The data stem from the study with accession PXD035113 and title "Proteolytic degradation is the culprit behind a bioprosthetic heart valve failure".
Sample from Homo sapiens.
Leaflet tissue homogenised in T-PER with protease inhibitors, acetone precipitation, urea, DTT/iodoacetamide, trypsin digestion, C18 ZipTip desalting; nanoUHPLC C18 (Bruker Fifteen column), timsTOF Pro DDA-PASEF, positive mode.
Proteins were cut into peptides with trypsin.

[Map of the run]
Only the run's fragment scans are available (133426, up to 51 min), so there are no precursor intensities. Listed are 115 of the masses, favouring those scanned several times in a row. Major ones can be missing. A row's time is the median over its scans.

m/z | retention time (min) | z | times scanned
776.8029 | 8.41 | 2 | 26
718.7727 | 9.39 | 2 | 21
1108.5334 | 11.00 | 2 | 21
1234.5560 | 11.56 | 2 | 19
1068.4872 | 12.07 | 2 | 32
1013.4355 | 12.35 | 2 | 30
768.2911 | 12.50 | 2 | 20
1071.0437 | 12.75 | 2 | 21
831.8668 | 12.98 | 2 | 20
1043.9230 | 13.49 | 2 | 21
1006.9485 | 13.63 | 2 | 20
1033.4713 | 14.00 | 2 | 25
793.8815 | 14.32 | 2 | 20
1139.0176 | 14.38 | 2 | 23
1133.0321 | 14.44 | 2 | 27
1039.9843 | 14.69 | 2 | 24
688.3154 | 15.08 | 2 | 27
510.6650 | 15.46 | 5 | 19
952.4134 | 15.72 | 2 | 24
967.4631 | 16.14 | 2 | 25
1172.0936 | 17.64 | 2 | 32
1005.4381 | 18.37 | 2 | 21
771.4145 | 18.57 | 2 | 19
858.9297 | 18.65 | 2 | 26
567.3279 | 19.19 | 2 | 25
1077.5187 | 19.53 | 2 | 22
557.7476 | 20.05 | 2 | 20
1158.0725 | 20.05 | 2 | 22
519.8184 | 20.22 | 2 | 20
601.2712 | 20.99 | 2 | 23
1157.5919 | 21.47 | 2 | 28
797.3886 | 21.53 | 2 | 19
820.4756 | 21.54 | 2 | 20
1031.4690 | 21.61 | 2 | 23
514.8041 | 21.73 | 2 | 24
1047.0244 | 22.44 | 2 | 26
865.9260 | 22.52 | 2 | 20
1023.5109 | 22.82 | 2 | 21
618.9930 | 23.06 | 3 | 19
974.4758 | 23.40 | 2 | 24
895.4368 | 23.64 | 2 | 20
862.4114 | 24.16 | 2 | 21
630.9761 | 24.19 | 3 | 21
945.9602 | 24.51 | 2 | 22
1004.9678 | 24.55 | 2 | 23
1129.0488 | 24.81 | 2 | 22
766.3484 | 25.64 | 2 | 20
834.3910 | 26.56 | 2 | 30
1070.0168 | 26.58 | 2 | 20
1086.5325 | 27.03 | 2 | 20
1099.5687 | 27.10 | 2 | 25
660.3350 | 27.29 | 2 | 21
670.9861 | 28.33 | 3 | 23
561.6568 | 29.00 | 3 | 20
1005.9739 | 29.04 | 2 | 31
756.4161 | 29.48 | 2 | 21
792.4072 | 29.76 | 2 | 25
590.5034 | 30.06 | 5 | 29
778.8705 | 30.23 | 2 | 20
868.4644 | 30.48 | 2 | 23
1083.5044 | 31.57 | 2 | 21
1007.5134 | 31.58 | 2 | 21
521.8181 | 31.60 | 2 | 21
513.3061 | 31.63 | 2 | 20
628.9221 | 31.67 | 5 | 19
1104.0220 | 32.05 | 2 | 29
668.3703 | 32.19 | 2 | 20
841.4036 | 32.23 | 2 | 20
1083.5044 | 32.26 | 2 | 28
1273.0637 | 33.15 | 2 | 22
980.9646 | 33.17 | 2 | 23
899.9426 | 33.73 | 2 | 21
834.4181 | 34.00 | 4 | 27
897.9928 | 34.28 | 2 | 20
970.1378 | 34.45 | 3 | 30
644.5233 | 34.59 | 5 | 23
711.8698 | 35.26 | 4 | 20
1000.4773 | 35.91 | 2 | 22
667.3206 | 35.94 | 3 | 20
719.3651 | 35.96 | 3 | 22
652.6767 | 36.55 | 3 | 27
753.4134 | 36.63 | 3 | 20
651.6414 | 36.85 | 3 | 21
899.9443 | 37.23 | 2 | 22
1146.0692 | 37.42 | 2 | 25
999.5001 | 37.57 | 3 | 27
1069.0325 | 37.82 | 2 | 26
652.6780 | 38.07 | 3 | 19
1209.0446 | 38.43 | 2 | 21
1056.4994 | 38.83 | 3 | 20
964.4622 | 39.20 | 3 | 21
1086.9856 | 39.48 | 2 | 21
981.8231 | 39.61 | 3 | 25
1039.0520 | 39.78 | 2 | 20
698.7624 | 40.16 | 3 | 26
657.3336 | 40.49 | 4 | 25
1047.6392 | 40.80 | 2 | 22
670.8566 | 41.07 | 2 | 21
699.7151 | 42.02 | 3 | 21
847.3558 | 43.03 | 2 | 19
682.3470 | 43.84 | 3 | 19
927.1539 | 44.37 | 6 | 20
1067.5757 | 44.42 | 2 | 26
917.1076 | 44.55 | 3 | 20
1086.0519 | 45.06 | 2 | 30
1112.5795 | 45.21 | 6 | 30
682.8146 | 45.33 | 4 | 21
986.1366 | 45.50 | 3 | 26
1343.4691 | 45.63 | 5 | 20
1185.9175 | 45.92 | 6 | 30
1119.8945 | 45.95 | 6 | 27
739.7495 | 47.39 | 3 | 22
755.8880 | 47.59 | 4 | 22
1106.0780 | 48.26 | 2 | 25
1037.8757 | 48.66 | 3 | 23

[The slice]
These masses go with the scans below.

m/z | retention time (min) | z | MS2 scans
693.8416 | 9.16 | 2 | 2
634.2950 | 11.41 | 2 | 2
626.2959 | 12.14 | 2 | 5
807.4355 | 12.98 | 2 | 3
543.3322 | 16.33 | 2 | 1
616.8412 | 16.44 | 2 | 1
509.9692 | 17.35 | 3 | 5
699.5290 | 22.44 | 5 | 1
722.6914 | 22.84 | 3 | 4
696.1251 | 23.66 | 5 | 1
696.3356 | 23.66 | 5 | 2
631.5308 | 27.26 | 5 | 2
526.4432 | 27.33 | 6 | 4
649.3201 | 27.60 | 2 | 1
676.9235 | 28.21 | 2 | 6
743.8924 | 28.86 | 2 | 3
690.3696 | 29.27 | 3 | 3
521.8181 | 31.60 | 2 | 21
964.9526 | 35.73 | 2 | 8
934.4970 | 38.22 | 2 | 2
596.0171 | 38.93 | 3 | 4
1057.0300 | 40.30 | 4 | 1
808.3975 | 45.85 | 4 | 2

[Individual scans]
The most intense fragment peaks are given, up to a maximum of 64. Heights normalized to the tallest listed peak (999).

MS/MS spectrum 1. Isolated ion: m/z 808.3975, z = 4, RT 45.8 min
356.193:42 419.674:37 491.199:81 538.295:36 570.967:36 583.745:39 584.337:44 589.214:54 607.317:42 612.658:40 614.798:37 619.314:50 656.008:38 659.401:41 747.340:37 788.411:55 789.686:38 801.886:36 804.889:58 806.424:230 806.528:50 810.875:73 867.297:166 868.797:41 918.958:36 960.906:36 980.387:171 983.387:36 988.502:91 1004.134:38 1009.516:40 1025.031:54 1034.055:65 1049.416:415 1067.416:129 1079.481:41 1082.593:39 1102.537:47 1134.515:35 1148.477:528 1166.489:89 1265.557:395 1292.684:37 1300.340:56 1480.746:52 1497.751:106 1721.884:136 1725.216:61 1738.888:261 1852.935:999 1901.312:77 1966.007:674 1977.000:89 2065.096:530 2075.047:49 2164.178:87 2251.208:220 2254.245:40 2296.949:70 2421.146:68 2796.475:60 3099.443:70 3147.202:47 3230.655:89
Best candidate: MPC[+57.0215]AEDYLSVVLNQLC[+57.0215]VLHEK[+57.0215]TPVSDR
ID confidence: 0.15
Competing matches: MPC[+57.0215]AEDYLSVVLNQLC[+57.0215]VLHE[+57.0215]KTPVSDR - 0.10; MPC[+57.0215]AEDYLSVVLNQLC[+57.0215]VLHEKTPVSD[+57.0215]R - 0.10
Fragment matches for the first candidate:
988.502 → y8
1497.751 → y12
1738.888 → y14
1852.935 → y15
1966.007 → y16
656.008 → y16 3+
2065.096 → y17
2164.178 → y18
1082.593 → y18 2+
2251.208 → y19
589.214 → b5
867.297 → b7
980.387 → b8
1067.416 → b9
1166.489 → b10
1265.557 → b11
1480.746 → y12-NH3
1721.884 → y14-NH3
1049.416 → b9-H2O
1148.477 → b10-H2O
356.193 → internal-LNQ

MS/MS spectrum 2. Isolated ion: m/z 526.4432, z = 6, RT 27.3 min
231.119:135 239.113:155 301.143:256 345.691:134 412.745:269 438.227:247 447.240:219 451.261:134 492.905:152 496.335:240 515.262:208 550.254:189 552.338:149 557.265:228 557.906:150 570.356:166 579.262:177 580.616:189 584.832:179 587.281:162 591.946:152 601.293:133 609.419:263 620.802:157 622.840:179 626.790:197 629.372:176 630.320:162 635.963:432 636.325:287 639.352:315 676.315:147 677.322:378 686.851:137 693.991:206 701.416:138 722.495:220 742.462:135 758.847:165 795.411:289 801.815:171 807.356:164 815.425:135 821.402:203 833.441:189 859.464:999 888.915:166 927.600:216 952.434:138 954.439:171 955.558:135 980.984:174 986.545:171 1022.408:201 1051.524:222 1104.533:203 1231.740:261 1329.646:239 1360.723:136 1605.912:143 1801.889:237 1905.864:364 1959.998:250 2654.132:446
Best candidate: EFLEYHRPPGALHTC[+57.0215]GGPGAFHLIVHLK
ID confidence: 0.60
Fragment matches:
609.419 → y5
722.495 → y6
1231.740 → y11
1329.646 → b24 2+
795.411 → y15-NH3 2+
1905.864 → b17-NH3

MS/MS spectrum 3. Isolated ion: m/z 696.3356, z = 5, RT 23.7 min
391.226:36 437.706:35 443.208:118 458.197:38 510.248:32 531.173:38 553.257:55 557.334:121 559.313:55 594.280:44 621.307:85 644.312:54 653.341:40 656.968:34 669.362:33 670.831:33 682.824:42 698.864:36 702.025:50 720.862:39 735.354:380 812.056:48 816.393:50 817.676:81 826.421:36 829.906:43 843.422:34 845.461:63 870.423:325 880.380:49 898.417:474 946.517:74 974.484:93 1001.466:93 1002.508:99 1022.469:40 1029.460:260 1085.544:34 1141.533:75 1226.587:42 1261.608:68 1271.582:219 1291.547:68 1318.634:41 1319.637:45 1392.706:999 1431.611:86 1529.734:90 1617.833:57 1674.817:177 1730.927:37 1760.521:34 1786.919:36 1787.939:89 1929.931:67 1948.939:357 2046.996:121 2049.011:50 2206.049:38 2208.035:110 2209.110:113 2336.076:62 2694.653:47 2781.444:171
Best candidate: RPHETGGYMLEC[+57.0215]VC[+57.0215]LGNGKGEWTC[+57.0215]KPIAEK
ID confidence: 0.90
Fragment matches:
557.334 → y5
845.461 → y7
946.517 → y8
1261.608 → y10
1318.634 → y11
1617.833 → y14
1674.817 → y15
1787.939 → y16
974.484 → y17 2+
2046.996 → y18
2336.076 → y20
391.226 → b3
621.307 → b5
735.354 → b7
898.417 → b8
1029.460 → b9
1271.582 → b11
1431.611 → b12
1929.931 → y17-H2O
870.423 → a8
1001.466 → a9
1319.637 → y11 13C

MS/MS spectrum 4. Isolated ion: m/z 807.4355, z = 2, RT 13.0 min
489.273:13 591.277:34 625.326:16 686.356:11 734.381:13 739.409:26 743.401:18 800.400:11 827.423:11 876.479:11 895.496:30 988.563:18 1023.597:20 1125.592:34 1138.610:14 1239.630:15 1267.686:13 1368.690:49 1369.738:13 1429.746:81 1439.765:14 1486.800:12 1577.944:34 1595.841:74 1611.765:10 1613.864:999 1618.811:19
Best candidate: LAYQDKGVLHNEVK
ID confidence: 0.99
Fragment matches:
489.273 → y4
739.409 → y6
895.496 → y8
1023.597 → y9
1138.610 → y10
1429.746 → y12
591.277 → b5
988.563 → b9
1125.592 → b10
1239.630 → b11
1368.690 → b12
734.381 → b13 2+
625.326 → y11-NH3 2+
1613.864 → precursor

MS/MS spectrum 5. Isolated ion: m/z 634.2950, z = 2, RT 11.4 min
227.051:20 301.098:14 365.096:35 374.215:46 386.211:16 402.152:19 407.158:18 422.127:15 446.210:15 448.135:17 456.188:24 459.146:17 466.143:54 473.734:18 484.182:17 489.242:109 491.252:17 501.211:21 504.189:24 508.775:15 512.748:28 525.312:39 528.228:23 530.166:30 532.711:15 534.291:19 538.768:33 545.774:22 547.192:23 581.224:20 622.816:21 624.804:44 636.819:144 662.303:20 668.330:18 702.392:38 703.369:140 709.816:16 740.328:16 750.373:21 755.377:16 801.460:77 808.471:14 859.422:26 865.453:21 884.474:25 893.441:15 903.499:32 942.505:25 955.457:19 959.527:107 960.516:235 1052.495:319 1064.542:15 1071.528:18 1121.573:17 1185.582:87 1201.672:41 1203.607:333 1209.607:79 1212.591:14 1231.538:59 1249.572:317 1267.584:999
Best candidate: C[+57.0215]M[+15.9949]GTVTLN[+0.9840]QAR
ID confidence: 0.98
Fragment matches:
374.215 → y3
489.242 → y4
703.369 → y6
903.499 → y8
960.516 → y9
365.096 → b3
466.143 → b4
942.505 → y9-H2O
301.098 → b3-CH4SO
448.135 → b4-H2O
501.211 → b5-CH4SO
1267.584 → precursor

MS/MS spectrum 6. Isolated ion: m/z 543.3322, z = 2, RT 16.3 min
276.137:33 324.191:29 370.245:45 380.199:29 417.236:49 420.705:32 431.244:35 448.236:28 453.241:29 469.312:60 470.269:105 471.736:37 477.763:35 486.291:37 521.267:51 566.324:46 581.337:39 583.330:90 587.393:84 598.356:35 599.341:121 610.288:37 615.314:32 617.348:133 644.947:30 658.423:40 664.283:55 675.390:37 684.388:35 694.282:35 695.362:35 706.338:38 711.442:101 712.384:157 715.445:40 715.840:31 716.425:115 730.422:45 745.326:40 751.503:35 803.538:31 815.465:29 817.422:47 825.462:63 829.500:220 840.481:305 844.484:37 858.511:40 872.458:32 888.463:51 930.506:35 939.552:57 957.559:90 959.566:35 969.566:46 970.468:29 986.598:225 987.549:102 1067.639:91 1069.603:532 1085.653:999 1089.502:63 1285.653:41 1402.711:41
Best candidate: AGKEVLLEVK
ID confidence: 0.30
Competing matches: [+57.0215]-LGLEKLDLK - 0.15
Fragment matches for the first candidate:
829.500 → y7
598.356 → b6
711.442 → b7
840.481 → b8
939.552 → b9
581.337 → b6-NH3
1085.653 → precursor

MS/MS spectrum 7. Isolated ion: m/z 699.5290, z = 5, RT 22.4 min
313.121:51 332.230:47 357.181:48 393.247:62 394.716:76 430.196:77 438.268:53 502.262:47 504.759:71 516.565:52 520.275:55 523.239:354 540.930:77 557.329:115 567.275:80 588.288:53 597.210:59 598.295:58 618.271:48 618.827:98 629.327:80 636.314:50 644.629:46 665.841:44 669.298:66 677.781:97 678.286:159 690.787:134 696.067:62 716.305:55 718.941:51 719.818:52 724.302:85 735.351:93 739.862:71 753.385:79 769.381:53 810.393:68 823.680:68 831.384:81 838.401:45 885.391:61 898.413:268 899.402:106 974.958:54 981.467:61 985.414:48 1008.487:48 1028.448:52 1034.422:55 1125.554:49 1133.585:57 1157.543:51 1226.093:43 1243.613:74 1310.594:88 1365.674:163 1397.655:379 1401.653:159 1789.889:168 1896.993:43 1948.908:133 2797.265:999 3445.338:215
Against scan 3, this peptide measures about 15.97 Da heavier. Shared peaks include that scan's b7, b8 and y5.
Best candidate: RPHETGGYM[+15.9949]LEC[+57.0215]VC[+57.0215]LGNGKGEWTC[+57.0215]KPIAEK
ID confidence: 0.60
Fragment matches:
557.329 → y5
735.351 → b7
898.413 → b8
724.302 → b12 2+
1243.613 → y10-H2O

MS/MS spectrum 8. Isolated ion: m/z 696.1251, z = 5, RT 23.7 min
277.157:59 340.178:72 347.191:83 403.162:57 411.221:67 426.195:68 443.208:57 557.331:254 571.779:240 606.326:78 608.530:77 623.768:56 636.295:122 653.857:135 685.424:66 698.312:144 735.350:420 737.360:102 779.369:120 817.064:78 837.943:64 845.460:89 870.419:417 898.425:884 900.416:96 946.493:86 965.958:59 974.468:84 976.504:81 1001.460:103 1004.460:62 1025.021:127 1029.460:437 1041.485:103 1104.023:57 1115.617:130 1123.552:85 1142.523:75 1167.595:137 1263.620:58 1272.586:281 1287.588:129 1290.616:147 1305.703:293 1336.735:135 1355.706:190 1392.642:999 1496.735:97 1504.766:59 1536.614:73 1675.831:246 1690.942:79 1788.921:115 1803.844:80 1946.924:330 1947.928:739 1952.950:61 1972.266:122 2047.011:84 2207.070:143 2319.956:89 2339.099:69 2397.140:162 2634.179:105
Best candidate: unassigned

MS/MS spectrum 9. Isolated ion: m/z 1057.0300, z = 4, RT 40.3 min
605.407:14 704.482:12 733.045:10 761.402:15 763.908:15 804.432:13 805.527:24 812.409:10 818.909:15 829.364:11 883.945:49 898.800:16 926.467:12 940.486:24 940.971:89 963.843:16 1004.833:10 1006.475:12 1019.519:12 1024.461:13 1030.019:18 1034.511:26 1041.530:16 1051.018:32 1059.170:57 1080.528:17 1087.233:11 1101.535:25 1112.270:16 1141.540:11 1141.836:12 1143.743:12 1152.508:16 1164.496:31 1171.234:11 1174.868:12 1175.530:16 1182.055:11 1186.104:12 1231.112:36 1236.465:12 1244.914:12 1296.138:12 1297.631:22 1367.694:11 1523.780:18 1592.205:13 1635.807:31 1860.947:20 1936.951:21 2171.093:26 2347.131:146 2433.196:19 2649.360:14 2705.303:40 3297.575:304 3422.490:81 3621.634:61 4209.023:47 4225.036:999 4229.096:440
Best candidate: LKHLIVTPSGC[+57.0215]GEQNMIGMTPTVIAVHYLDETEQWEK
ID confidence: 0.60
Fragment matches:
2347.131 → y20
1296.138 → y22 2+
2705.303 → y23
704.482 → b6
805.527 → b7
2649.360 → b25
1860.947 → b17-H2O

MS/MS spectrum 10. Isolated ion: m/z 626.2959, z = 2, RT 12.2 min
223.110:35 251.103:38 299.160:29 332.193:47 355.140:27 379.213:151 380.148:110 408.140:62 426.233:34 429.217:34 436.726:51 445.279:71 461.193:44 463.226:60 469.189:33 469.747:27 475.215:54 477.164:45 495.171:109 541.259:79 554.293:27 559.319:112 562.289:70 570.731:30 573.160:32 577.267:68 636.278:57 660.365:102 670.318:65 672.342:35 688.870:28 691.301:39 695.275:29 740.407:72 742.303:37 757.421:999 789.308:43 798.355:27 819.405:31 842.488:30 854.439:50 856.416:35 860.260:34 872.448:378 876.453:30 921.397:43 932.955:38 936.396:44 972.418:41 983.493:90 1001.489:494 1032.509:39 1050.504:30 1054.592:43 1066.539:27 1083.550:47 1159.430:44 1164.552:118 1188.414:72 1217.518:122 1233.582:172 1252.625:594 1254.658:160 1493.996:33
Best candidate: SYEDPTNIQGK
ID confidence: 0.99
Fragment matches:
332.193 → y3
445.279 → y4
559.319 → y5
660.365 → y6
757.421 → y7
379.213 → y7 2+
872.448 → y8
436.726 → y8 2+
1001.489 → y9
1164.552 → y10
251.103 → b2
380.148 → b3
495.171 → b4
854.439 → y8-H2O
477.164 → b4-H2O
789.308 → b7-H2O
223.110 → a2
408.140 → internal-YED
426.233 → internal-PTNI
554.293 → internal-PTNIQ

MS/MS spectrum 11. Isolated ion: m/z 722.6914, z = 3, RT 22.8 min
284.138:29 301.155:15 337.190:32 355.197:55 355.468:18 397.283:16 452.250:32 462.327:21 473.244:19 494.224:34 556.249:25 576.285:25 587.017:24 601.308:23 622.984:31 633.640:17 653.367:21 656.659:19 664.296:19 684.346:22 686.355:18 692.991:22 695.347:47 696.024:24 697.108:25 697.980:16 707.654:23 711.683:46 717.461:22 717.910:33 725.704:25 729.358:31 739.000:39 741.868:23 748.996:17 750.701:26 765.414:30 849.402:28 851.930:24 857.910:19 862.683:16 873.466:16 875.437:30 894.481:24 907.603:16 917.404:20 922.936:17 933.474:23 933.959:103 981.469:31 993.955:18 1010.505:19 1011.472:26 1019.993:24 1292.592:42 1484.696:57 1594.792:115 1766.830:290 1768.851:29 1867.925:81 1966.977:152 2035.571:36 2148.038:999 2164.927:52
Best candidate: QATVGDINTERPGM[+15.9949]LDFTGK
ID confidence: 0.90
Fragment matches:
452.250 → y4
284.138 → y5 2+
981.469 → y9
684.346 → y12 2+
1594.792 → y14
1766.830 → y16
933.474 → y17 2+
1966.977 → y18
301.155 → b3
857.910 → b16 2+
1010.505 → y19-H2O 2+
1011.472 → b10-H2O
849.402 → b16-NH3 2+
922.936 → b17-NH3 2+

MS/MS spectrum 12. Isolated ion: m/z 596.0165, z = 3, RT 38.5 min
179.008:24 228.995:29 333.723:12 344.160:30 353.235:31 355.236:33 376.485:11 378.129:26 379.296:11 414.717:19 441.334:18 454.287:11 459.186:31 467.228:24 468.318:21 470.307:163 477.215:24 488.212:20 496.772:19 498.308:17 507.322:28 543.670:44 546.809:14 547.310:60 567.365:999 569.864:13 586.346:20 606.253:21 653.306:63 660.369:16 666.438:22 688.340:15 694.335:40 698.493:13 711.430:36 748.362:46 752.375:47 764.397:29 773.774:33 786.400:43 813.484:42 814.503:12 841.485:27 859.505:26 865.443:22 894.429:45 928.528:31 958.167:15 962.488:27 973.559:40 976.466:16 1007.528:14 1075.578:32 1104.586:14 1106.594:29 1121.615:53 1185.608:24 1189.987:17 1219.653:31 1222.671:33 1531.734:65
Best candidate: LLQLKDFDFVPPVVR
ID confidence: 0.99
Fragment matches:
470.307 → y4
567.365 → y5
666.438 → y6
333.723 → y6 2+
813.484 → y7
928.528 → y8
1075.578 → y9
355.236 → b3
468.318 → b4
711.430 → b6
1219.653 → b10
841.485 → b7-NH3
378.129 → internal-DFD

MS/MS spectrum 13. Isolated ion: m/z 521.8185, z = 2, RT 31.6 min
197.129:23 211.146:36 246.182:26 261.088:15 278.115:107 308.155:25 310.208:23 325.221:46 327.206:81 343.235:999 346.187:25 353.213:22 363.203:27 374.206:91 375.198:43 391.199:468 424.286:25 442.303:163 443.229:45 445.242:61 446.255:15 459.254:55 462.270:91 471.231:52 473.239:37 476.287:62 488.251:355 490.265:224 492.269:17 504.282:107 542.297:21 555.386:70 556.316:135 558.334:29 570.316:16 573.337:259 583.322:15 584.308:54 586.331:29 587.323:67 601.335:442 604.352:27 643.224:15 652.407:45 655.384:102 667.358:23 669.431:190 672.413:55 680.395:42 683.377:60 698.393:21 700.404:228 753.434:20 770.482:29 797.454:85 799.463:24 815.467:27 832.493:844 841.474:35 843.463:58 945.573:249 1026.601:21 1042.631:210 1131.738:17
Best candidate: PIYNLVPVK
ID confidence: 0.99
Fragment matches:
246.182 → y2
343.235 → y3
442.303 → y4
555.386 → y5
669.431 → y6
832.493 → y7
945.573 → y8
211.146 → b2
374.206 → b3
488.251 → b4
601.335 → b5
700.404 → b6
797.454 → b7
325.221 → y3-H2O
652.407 → y6-NH3
815.467 → y7-NH3
583.322 → b5-H2O
584.308 → b5-NH3
683.377 → b6-NH3
573.337 → a5
672.413 → a6
1042.631 → precursor
197.129 → internal-VP
278.115 → internal-YN
327.206 → internal-NLV
391.199 → internal-IYN
490.265 → internal-YNLV
504.282 → internal-IYNL

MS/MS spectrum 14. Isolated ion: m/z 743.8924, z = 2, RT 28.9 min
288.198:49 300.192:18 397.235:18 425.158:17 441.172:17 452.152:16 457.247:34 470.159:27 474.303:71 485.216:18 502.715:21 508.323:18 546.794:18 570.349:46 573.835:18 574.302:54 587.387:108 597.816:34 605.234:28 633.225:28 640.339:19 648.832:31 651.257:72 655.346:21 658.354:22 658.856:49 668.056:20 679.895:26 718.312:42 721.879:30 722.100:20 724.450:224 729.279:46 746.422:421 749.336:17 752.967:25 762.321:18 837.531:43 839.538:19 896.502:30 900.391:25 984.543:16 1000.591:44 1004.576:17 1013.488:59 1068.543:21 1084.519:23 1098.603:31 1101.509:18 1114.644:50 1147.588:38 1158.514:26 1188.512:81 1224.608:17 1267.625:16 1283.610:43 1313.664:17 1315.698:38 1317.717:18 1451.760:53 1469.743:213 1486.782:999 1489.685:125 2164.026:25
Best candidate: GNSNNYLHLSVLR
ID confidence: 0.99
Fragment matches:
288.198 → y2
474.303 → y4
587.387 → y5
724.450 → y6
837.531 → y7
1000.591 → y8
1114.644 → y9
1315.698 → y11
658.354 → y11 2+
900.391 → b8
1013.488 → b9
470.159 → b5-NH3
633.225 → b6-NH3
1486.782 → precursor
300.192 → internal-LSV

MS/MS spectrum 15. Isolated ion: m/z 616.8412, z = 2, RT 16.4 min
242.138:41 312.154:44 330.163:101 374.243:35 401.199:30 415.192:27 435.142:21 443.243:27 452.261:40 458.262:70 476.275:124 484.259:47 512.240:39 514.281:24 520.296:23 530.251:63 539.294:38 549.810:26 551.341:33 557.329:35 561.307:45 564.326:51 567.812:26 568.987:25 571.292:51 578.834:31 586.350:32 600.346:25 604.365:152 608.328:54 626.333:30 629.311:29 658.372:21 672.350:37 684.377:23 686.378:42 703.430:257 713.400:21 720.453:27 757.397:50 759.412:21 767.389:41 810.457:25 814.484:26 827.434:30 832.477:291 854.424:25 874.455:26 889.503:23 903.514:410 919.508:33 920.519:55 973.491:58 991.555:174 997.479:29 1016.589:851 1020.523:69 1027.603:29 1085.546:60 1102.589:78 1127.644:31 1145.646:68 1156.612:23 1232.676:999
Best candidate: SELAEVKDTLK
ID confidence: 0.99
Fragment matches:
476.275 → y4
604.365 → y5
703.430 → y6
832.477 → y7
903.514 → y8
452.261 → y8 2+
1016.589 → y9
1145.646 → y10
330.163 → b3
401.199 → b4
530.251 → b5
629.311 → b6
757.397 → b7
973.491 → b9
458.262 → y4-H2O
586.350 → y5-H2O
1127.644 → y10-H2O
564.326 → y10-H2O 2+
312.154 → b3-H2O
512.240 → b5-H2O
854.424 → b8-H2O
608.328 → precursor-NH3 2+
1232.676 → precursor

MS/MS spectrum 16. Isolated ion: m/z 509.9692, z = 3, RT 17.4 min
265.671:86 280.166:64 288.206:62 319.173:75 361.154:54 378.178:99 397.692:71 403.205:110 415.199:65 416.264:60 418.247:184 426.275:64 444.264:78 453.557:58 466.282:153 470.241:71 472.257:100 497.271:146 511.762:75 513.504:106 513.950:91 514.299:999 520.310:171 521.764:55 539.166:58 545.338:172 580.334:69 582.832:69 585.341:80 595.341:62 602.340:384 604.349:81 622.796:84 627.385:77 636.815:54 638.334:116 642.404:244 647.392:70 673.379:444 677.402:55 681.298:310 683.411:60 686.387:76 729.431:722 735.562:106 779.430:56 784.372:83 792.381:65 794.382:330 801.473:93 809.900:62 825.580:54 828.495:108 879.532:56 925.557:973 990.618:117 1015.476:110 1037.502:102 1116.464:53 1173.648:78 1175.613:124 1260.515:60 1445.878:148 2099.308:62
Best candidate: M[+15.9949]KTLLPVSKPEIR
ID confidence: 0.99
Fragment matches:
288.206 → y2
514.299 → y4
642.404 → y5
729.431 → y6
828.495 → y7
925.557 → y8
677.402 → b12 2+
497.271 → y4-NH3
426.275 → b4-CH4SO
472.257 → b4-H2O
585.341 → b5-H2O

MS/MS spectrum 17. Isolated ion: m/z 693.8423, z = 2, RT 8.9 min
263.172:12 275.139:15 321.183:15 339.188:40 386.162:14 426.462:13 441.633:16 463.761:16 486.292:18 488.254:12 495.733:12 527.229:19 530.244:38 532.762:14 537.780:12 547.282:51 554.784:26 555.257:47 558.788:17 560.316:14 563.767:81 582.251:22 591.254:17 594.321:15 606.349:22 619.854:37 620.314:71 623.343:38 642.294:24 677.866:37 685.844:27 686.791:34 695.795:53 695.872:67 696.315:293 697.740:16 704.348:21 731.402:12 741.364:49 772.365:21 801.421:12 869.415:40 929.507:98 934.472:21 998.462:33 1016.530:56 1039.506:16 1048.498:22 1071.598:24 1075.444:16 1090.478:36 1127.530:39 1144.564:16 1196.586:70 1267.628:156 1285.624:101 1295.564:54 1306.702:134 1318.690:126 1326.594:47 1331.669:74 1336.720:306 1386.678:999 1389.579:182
Best candidate: FLQEQGHRAEAT
ID confidence: 0.90
Fragment matches:
547.282 → y5
741.364 → y7
869.415 → y8
998.462 → y9
563.767 → y10 2+
620.314 → y11 2+
1196.586 → b10
1267.628 → b11
555.257 → y10-NH3 2+
1386.678 → precursor

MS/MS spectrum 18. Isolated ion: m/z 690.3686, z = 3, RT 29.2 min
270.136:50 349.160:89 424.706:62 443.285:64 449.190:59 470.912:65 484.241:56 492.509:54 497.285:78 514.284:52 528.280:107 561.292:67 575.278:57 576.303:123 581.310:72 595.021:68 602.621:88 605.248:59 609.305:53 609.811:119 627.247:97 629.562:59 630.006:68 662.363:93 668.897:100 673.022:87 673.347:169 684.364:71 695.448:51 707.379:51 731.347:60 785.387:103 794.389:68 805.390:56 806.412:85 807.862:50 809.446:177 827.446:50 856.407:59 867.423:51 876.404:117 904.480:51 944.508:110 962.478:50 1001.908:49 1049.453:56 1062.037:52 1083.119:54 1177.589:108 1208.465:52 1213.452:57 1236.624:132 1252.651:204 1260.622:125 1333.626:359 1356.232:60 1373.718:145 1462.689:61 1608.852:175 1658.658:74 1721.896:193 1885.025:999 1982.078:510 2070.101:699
Best candidate: SPYIDKITHYN[+0.9840]YLILSK
ID confidence: 0.95
Fragment matches:
576.303 → y9 2+
1252.651 → y10
1608.852 → y13
1885.025 → y15
1982.078 → y16
528.280 → b9 2+
609.811 → b10 2+
1333.626 → b11
805.390 → b13 2+
443.285 → y4-NH3
684.364 → precursor-H2O 3+

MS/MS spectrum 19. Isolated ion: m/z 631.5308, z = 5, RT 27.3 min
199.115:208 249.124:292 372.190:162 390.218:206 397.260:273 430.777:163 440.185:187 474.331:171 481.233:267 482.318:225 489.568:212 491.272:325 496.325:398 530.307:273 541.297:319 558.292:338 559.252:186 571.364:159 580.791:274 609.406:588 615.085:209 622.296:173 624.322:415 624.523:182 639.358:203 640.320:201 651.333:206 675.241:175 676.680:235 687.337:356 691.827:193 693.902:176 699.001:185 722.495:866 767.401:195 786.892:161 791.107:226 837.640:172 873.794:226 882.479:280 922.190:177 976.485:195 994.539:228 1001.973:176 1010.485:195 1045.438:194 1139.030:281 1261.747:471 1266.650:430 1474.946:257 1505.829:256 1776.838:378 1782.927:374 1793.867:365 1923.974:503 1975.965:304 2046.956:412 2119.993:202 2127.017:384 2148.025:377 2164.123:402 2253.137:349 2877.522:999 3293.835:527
Best candidate: EFLEYHRPPGALHTC[+57.0215]GGPGAFHLIVHLK
ID confidence: 0.90
Fragment matches:
397.260 → y3
496.325 → y4
609.406 → y5
722.495 → y6
1505.829 → y14
2877.522 → y26
1010.485 → b18 2+
2148.025 → b20
372.190 → b3-H2O
640.320 → b11-H2O 2+
1001.973 → b18-NH3 2+
1139.030 → b21-H2O 2+
249.124 → a2

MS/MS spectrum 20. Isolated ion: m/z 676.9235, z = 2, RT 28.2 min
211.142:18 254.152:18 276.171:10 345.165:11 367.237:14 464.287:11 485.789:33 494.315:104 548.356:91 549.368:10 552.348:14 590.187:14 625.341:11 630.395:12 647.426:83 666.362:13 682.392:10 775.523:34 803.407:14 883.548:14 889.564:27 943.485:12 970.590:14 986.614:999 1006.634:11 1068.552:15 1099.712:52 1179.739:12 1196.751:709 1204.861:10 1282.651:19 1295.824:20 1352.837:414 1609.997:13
Best candidate: GVPIPNKVIFIR
ID confidence: 0.99
Fragment matches:
548.356 → y4
647.426 → y5
775.523 → y6
889.564 → y7
986.614 → y8
1099.712 → y9
1196.751 → y10
1295.824 → y11
254.152 → b3
367.237 → b4
464.287 → b5
630.395 → y5-NH3
1179.739 → y10-NH3
1352.837 → precursor
552.348 → internal-PNKVI

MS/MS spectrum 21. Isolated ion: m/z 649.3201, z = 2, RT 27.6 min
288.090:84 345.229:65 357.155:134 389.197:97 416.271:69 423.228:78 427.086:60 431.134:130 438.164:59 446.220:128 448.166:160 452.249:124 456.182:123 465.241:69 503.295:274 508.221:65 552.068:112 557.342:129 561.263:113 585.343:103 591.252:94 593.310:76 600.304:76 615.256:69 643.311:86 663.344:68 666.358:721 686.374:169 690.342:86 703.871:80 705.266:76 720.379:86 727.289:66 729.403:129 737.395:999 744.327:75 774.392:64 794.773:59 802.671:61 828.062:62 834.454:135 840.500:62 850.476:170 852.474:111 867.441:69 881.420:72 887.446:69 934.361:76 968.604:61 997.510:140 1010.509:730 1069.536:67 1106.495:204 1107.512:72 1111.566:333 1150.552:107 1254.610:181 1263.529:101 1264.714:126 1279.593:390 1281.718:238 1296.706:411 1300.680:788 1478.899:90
Best candidate: WTC[+57.0215]IAYSQLR
ID confidence: 0.99
Fragment matches:
503.295 → y4
666.358 → y5
737.395 → y6
850.476 → y7
1010.509 → y8
1111.566 → y9
448.166 → b3
1106.495 → b9-NH3
508.221 → internal-C[+57.0215]IAY

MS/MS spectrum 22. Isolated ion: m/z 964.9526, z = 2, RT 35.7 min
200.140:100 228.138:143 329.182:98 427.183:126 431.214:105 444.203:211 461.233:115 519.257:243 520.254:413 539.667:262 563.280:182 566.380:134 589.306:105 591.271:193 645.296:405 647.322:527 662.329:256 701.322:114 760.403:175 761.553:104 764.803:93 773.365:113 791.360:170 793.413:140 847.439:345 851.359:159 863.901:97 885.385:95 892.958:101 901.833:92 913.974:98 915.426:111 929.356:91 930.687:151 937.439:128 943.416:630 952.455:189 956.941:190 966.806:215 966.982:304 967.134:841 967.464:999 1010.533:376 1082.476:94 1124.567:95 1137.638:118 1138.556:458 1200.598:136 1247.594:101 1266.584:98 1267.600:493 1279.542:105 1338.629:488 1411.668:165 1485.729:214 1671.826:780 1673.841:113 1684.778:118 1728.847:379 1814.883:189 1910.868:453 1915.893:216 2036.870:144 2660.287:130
Best candidate: NLTDFAEQYSIQDWAK
ID confidence: 0.99
Fragment matches:
519.257 → y4
647.322 → y5
760.403 → y6
847.439 → y7
1138.556 → y9
1267.600 → y10
1338.629 → y11
1485.729 → y12
1814.883 → y15
228.138 → b2
329.182 → b3
444.203 → b4
591.271 → b5
791.360 → b7
1082.476 → b9
1684.778 → y14-NH3
427.183 → b4-NH3
645.296 → b6-NH3
200.140 → a2

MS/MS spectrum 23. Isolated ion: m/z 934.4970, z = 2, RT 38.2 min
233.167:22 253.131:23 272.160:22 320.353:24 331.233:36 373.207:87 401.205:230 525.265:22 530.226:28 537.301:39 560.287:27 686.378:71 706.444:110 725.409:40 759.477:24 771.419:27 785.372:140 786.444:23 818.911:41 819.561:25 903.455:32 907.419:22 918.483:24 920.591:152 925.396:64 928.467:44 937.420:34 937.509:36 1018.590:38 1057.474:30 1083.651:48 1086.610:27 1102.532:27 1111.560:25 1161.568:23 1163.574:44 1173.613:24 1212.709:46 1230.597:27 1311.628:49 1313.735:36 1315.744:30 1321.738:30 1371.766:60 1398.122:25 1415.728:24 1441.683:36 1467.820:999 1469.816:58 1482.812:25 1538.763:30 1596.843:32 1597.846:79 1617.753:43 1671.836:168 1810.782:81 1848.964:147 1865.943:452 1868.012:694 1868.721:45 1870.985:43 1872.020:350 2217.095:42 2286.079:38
Best candidate: TGLEPGTEYTIYVIALK
ID confidence: 0.90
Fragment matches:
331.233 → y3
706.444 → y6
920.591 → y8
1083.651 → y9
1212.709 → y10
1313.735 → y11
1467.820 → y13
1596.843 → y14
272.160 → b3
401.205 → b4
785.372 → b8
725.409 → y13-H2O 2+
373.207 → a4
1868.012 → precursor

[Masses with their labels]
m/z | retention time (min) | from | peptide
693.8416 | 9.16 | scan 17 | FLQEQGHRAEAT
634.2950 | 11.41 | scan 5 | C[+57.0215]M[+15.9949]GTVTLN[+0.9840]QAR
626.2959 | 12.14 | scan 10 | SYEDPTNIQGK
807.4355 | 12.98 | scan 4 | LAYQDKGVLHNEVK
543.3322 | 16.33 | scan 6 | AGKEVLLEVK (only a guess)
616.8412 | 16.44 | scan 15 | SELAEVKDTLK
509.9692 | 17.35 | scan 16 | M[+15.9949]KTLLPVSKPEIR
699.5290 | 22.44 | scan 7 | RPHETGGYM[+15.9949]LEC[+57.0215]VC[+57.0215]LGNGKGEWTC[+57.0215]KPIAEK (uncertain)
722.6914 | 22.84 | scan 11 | QATVGDINTERPGM[+15.9949]LDFTGK
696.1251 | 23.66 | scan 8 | no label
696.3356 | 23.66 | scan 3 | RPHETGGYMLEC[+57.0215]VC[+57.0215]LGNGKGEWTC[+57.0215]KPIAEK
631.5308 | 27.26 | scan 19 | EFLEYHRPPGALHTC[+57.0215]GGPGAFHLIVHLK
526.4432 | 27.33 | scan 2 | EFLEYHRPPGALHTC[+57.0215]GGPGAFHLIVHLK (uncertain)
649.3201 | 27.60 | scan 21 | WTC[+57.0215]IAYSQLR
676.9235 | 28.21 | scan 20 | GVPIPNKVIFIR
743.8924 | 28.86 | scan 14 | GNSNNYLHLSVLR
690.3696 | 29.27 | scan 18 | SPYIDKITHYN[+0.9840]YLILSK
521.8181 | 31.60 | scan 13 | PIYNLVPVK
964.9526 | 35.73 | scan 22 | NLTDFAEQYSIQDWAK
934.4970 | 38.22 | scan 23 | TGLEPGTEYTIYVIALK
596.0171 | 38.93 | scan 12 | LLQLKDFDFVPPVVR
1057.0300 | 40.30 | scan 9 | LKHLIVTPSGC[+57.0215]GEQNMIGMTPTVIAVHYLDETEQWEK (uncertain)
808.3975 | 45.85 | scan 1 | MPC[+57.0215]AEDYLSVVLNQLC[+57.0215]VLHEK[+57.0215]TPVSDR (only a guess)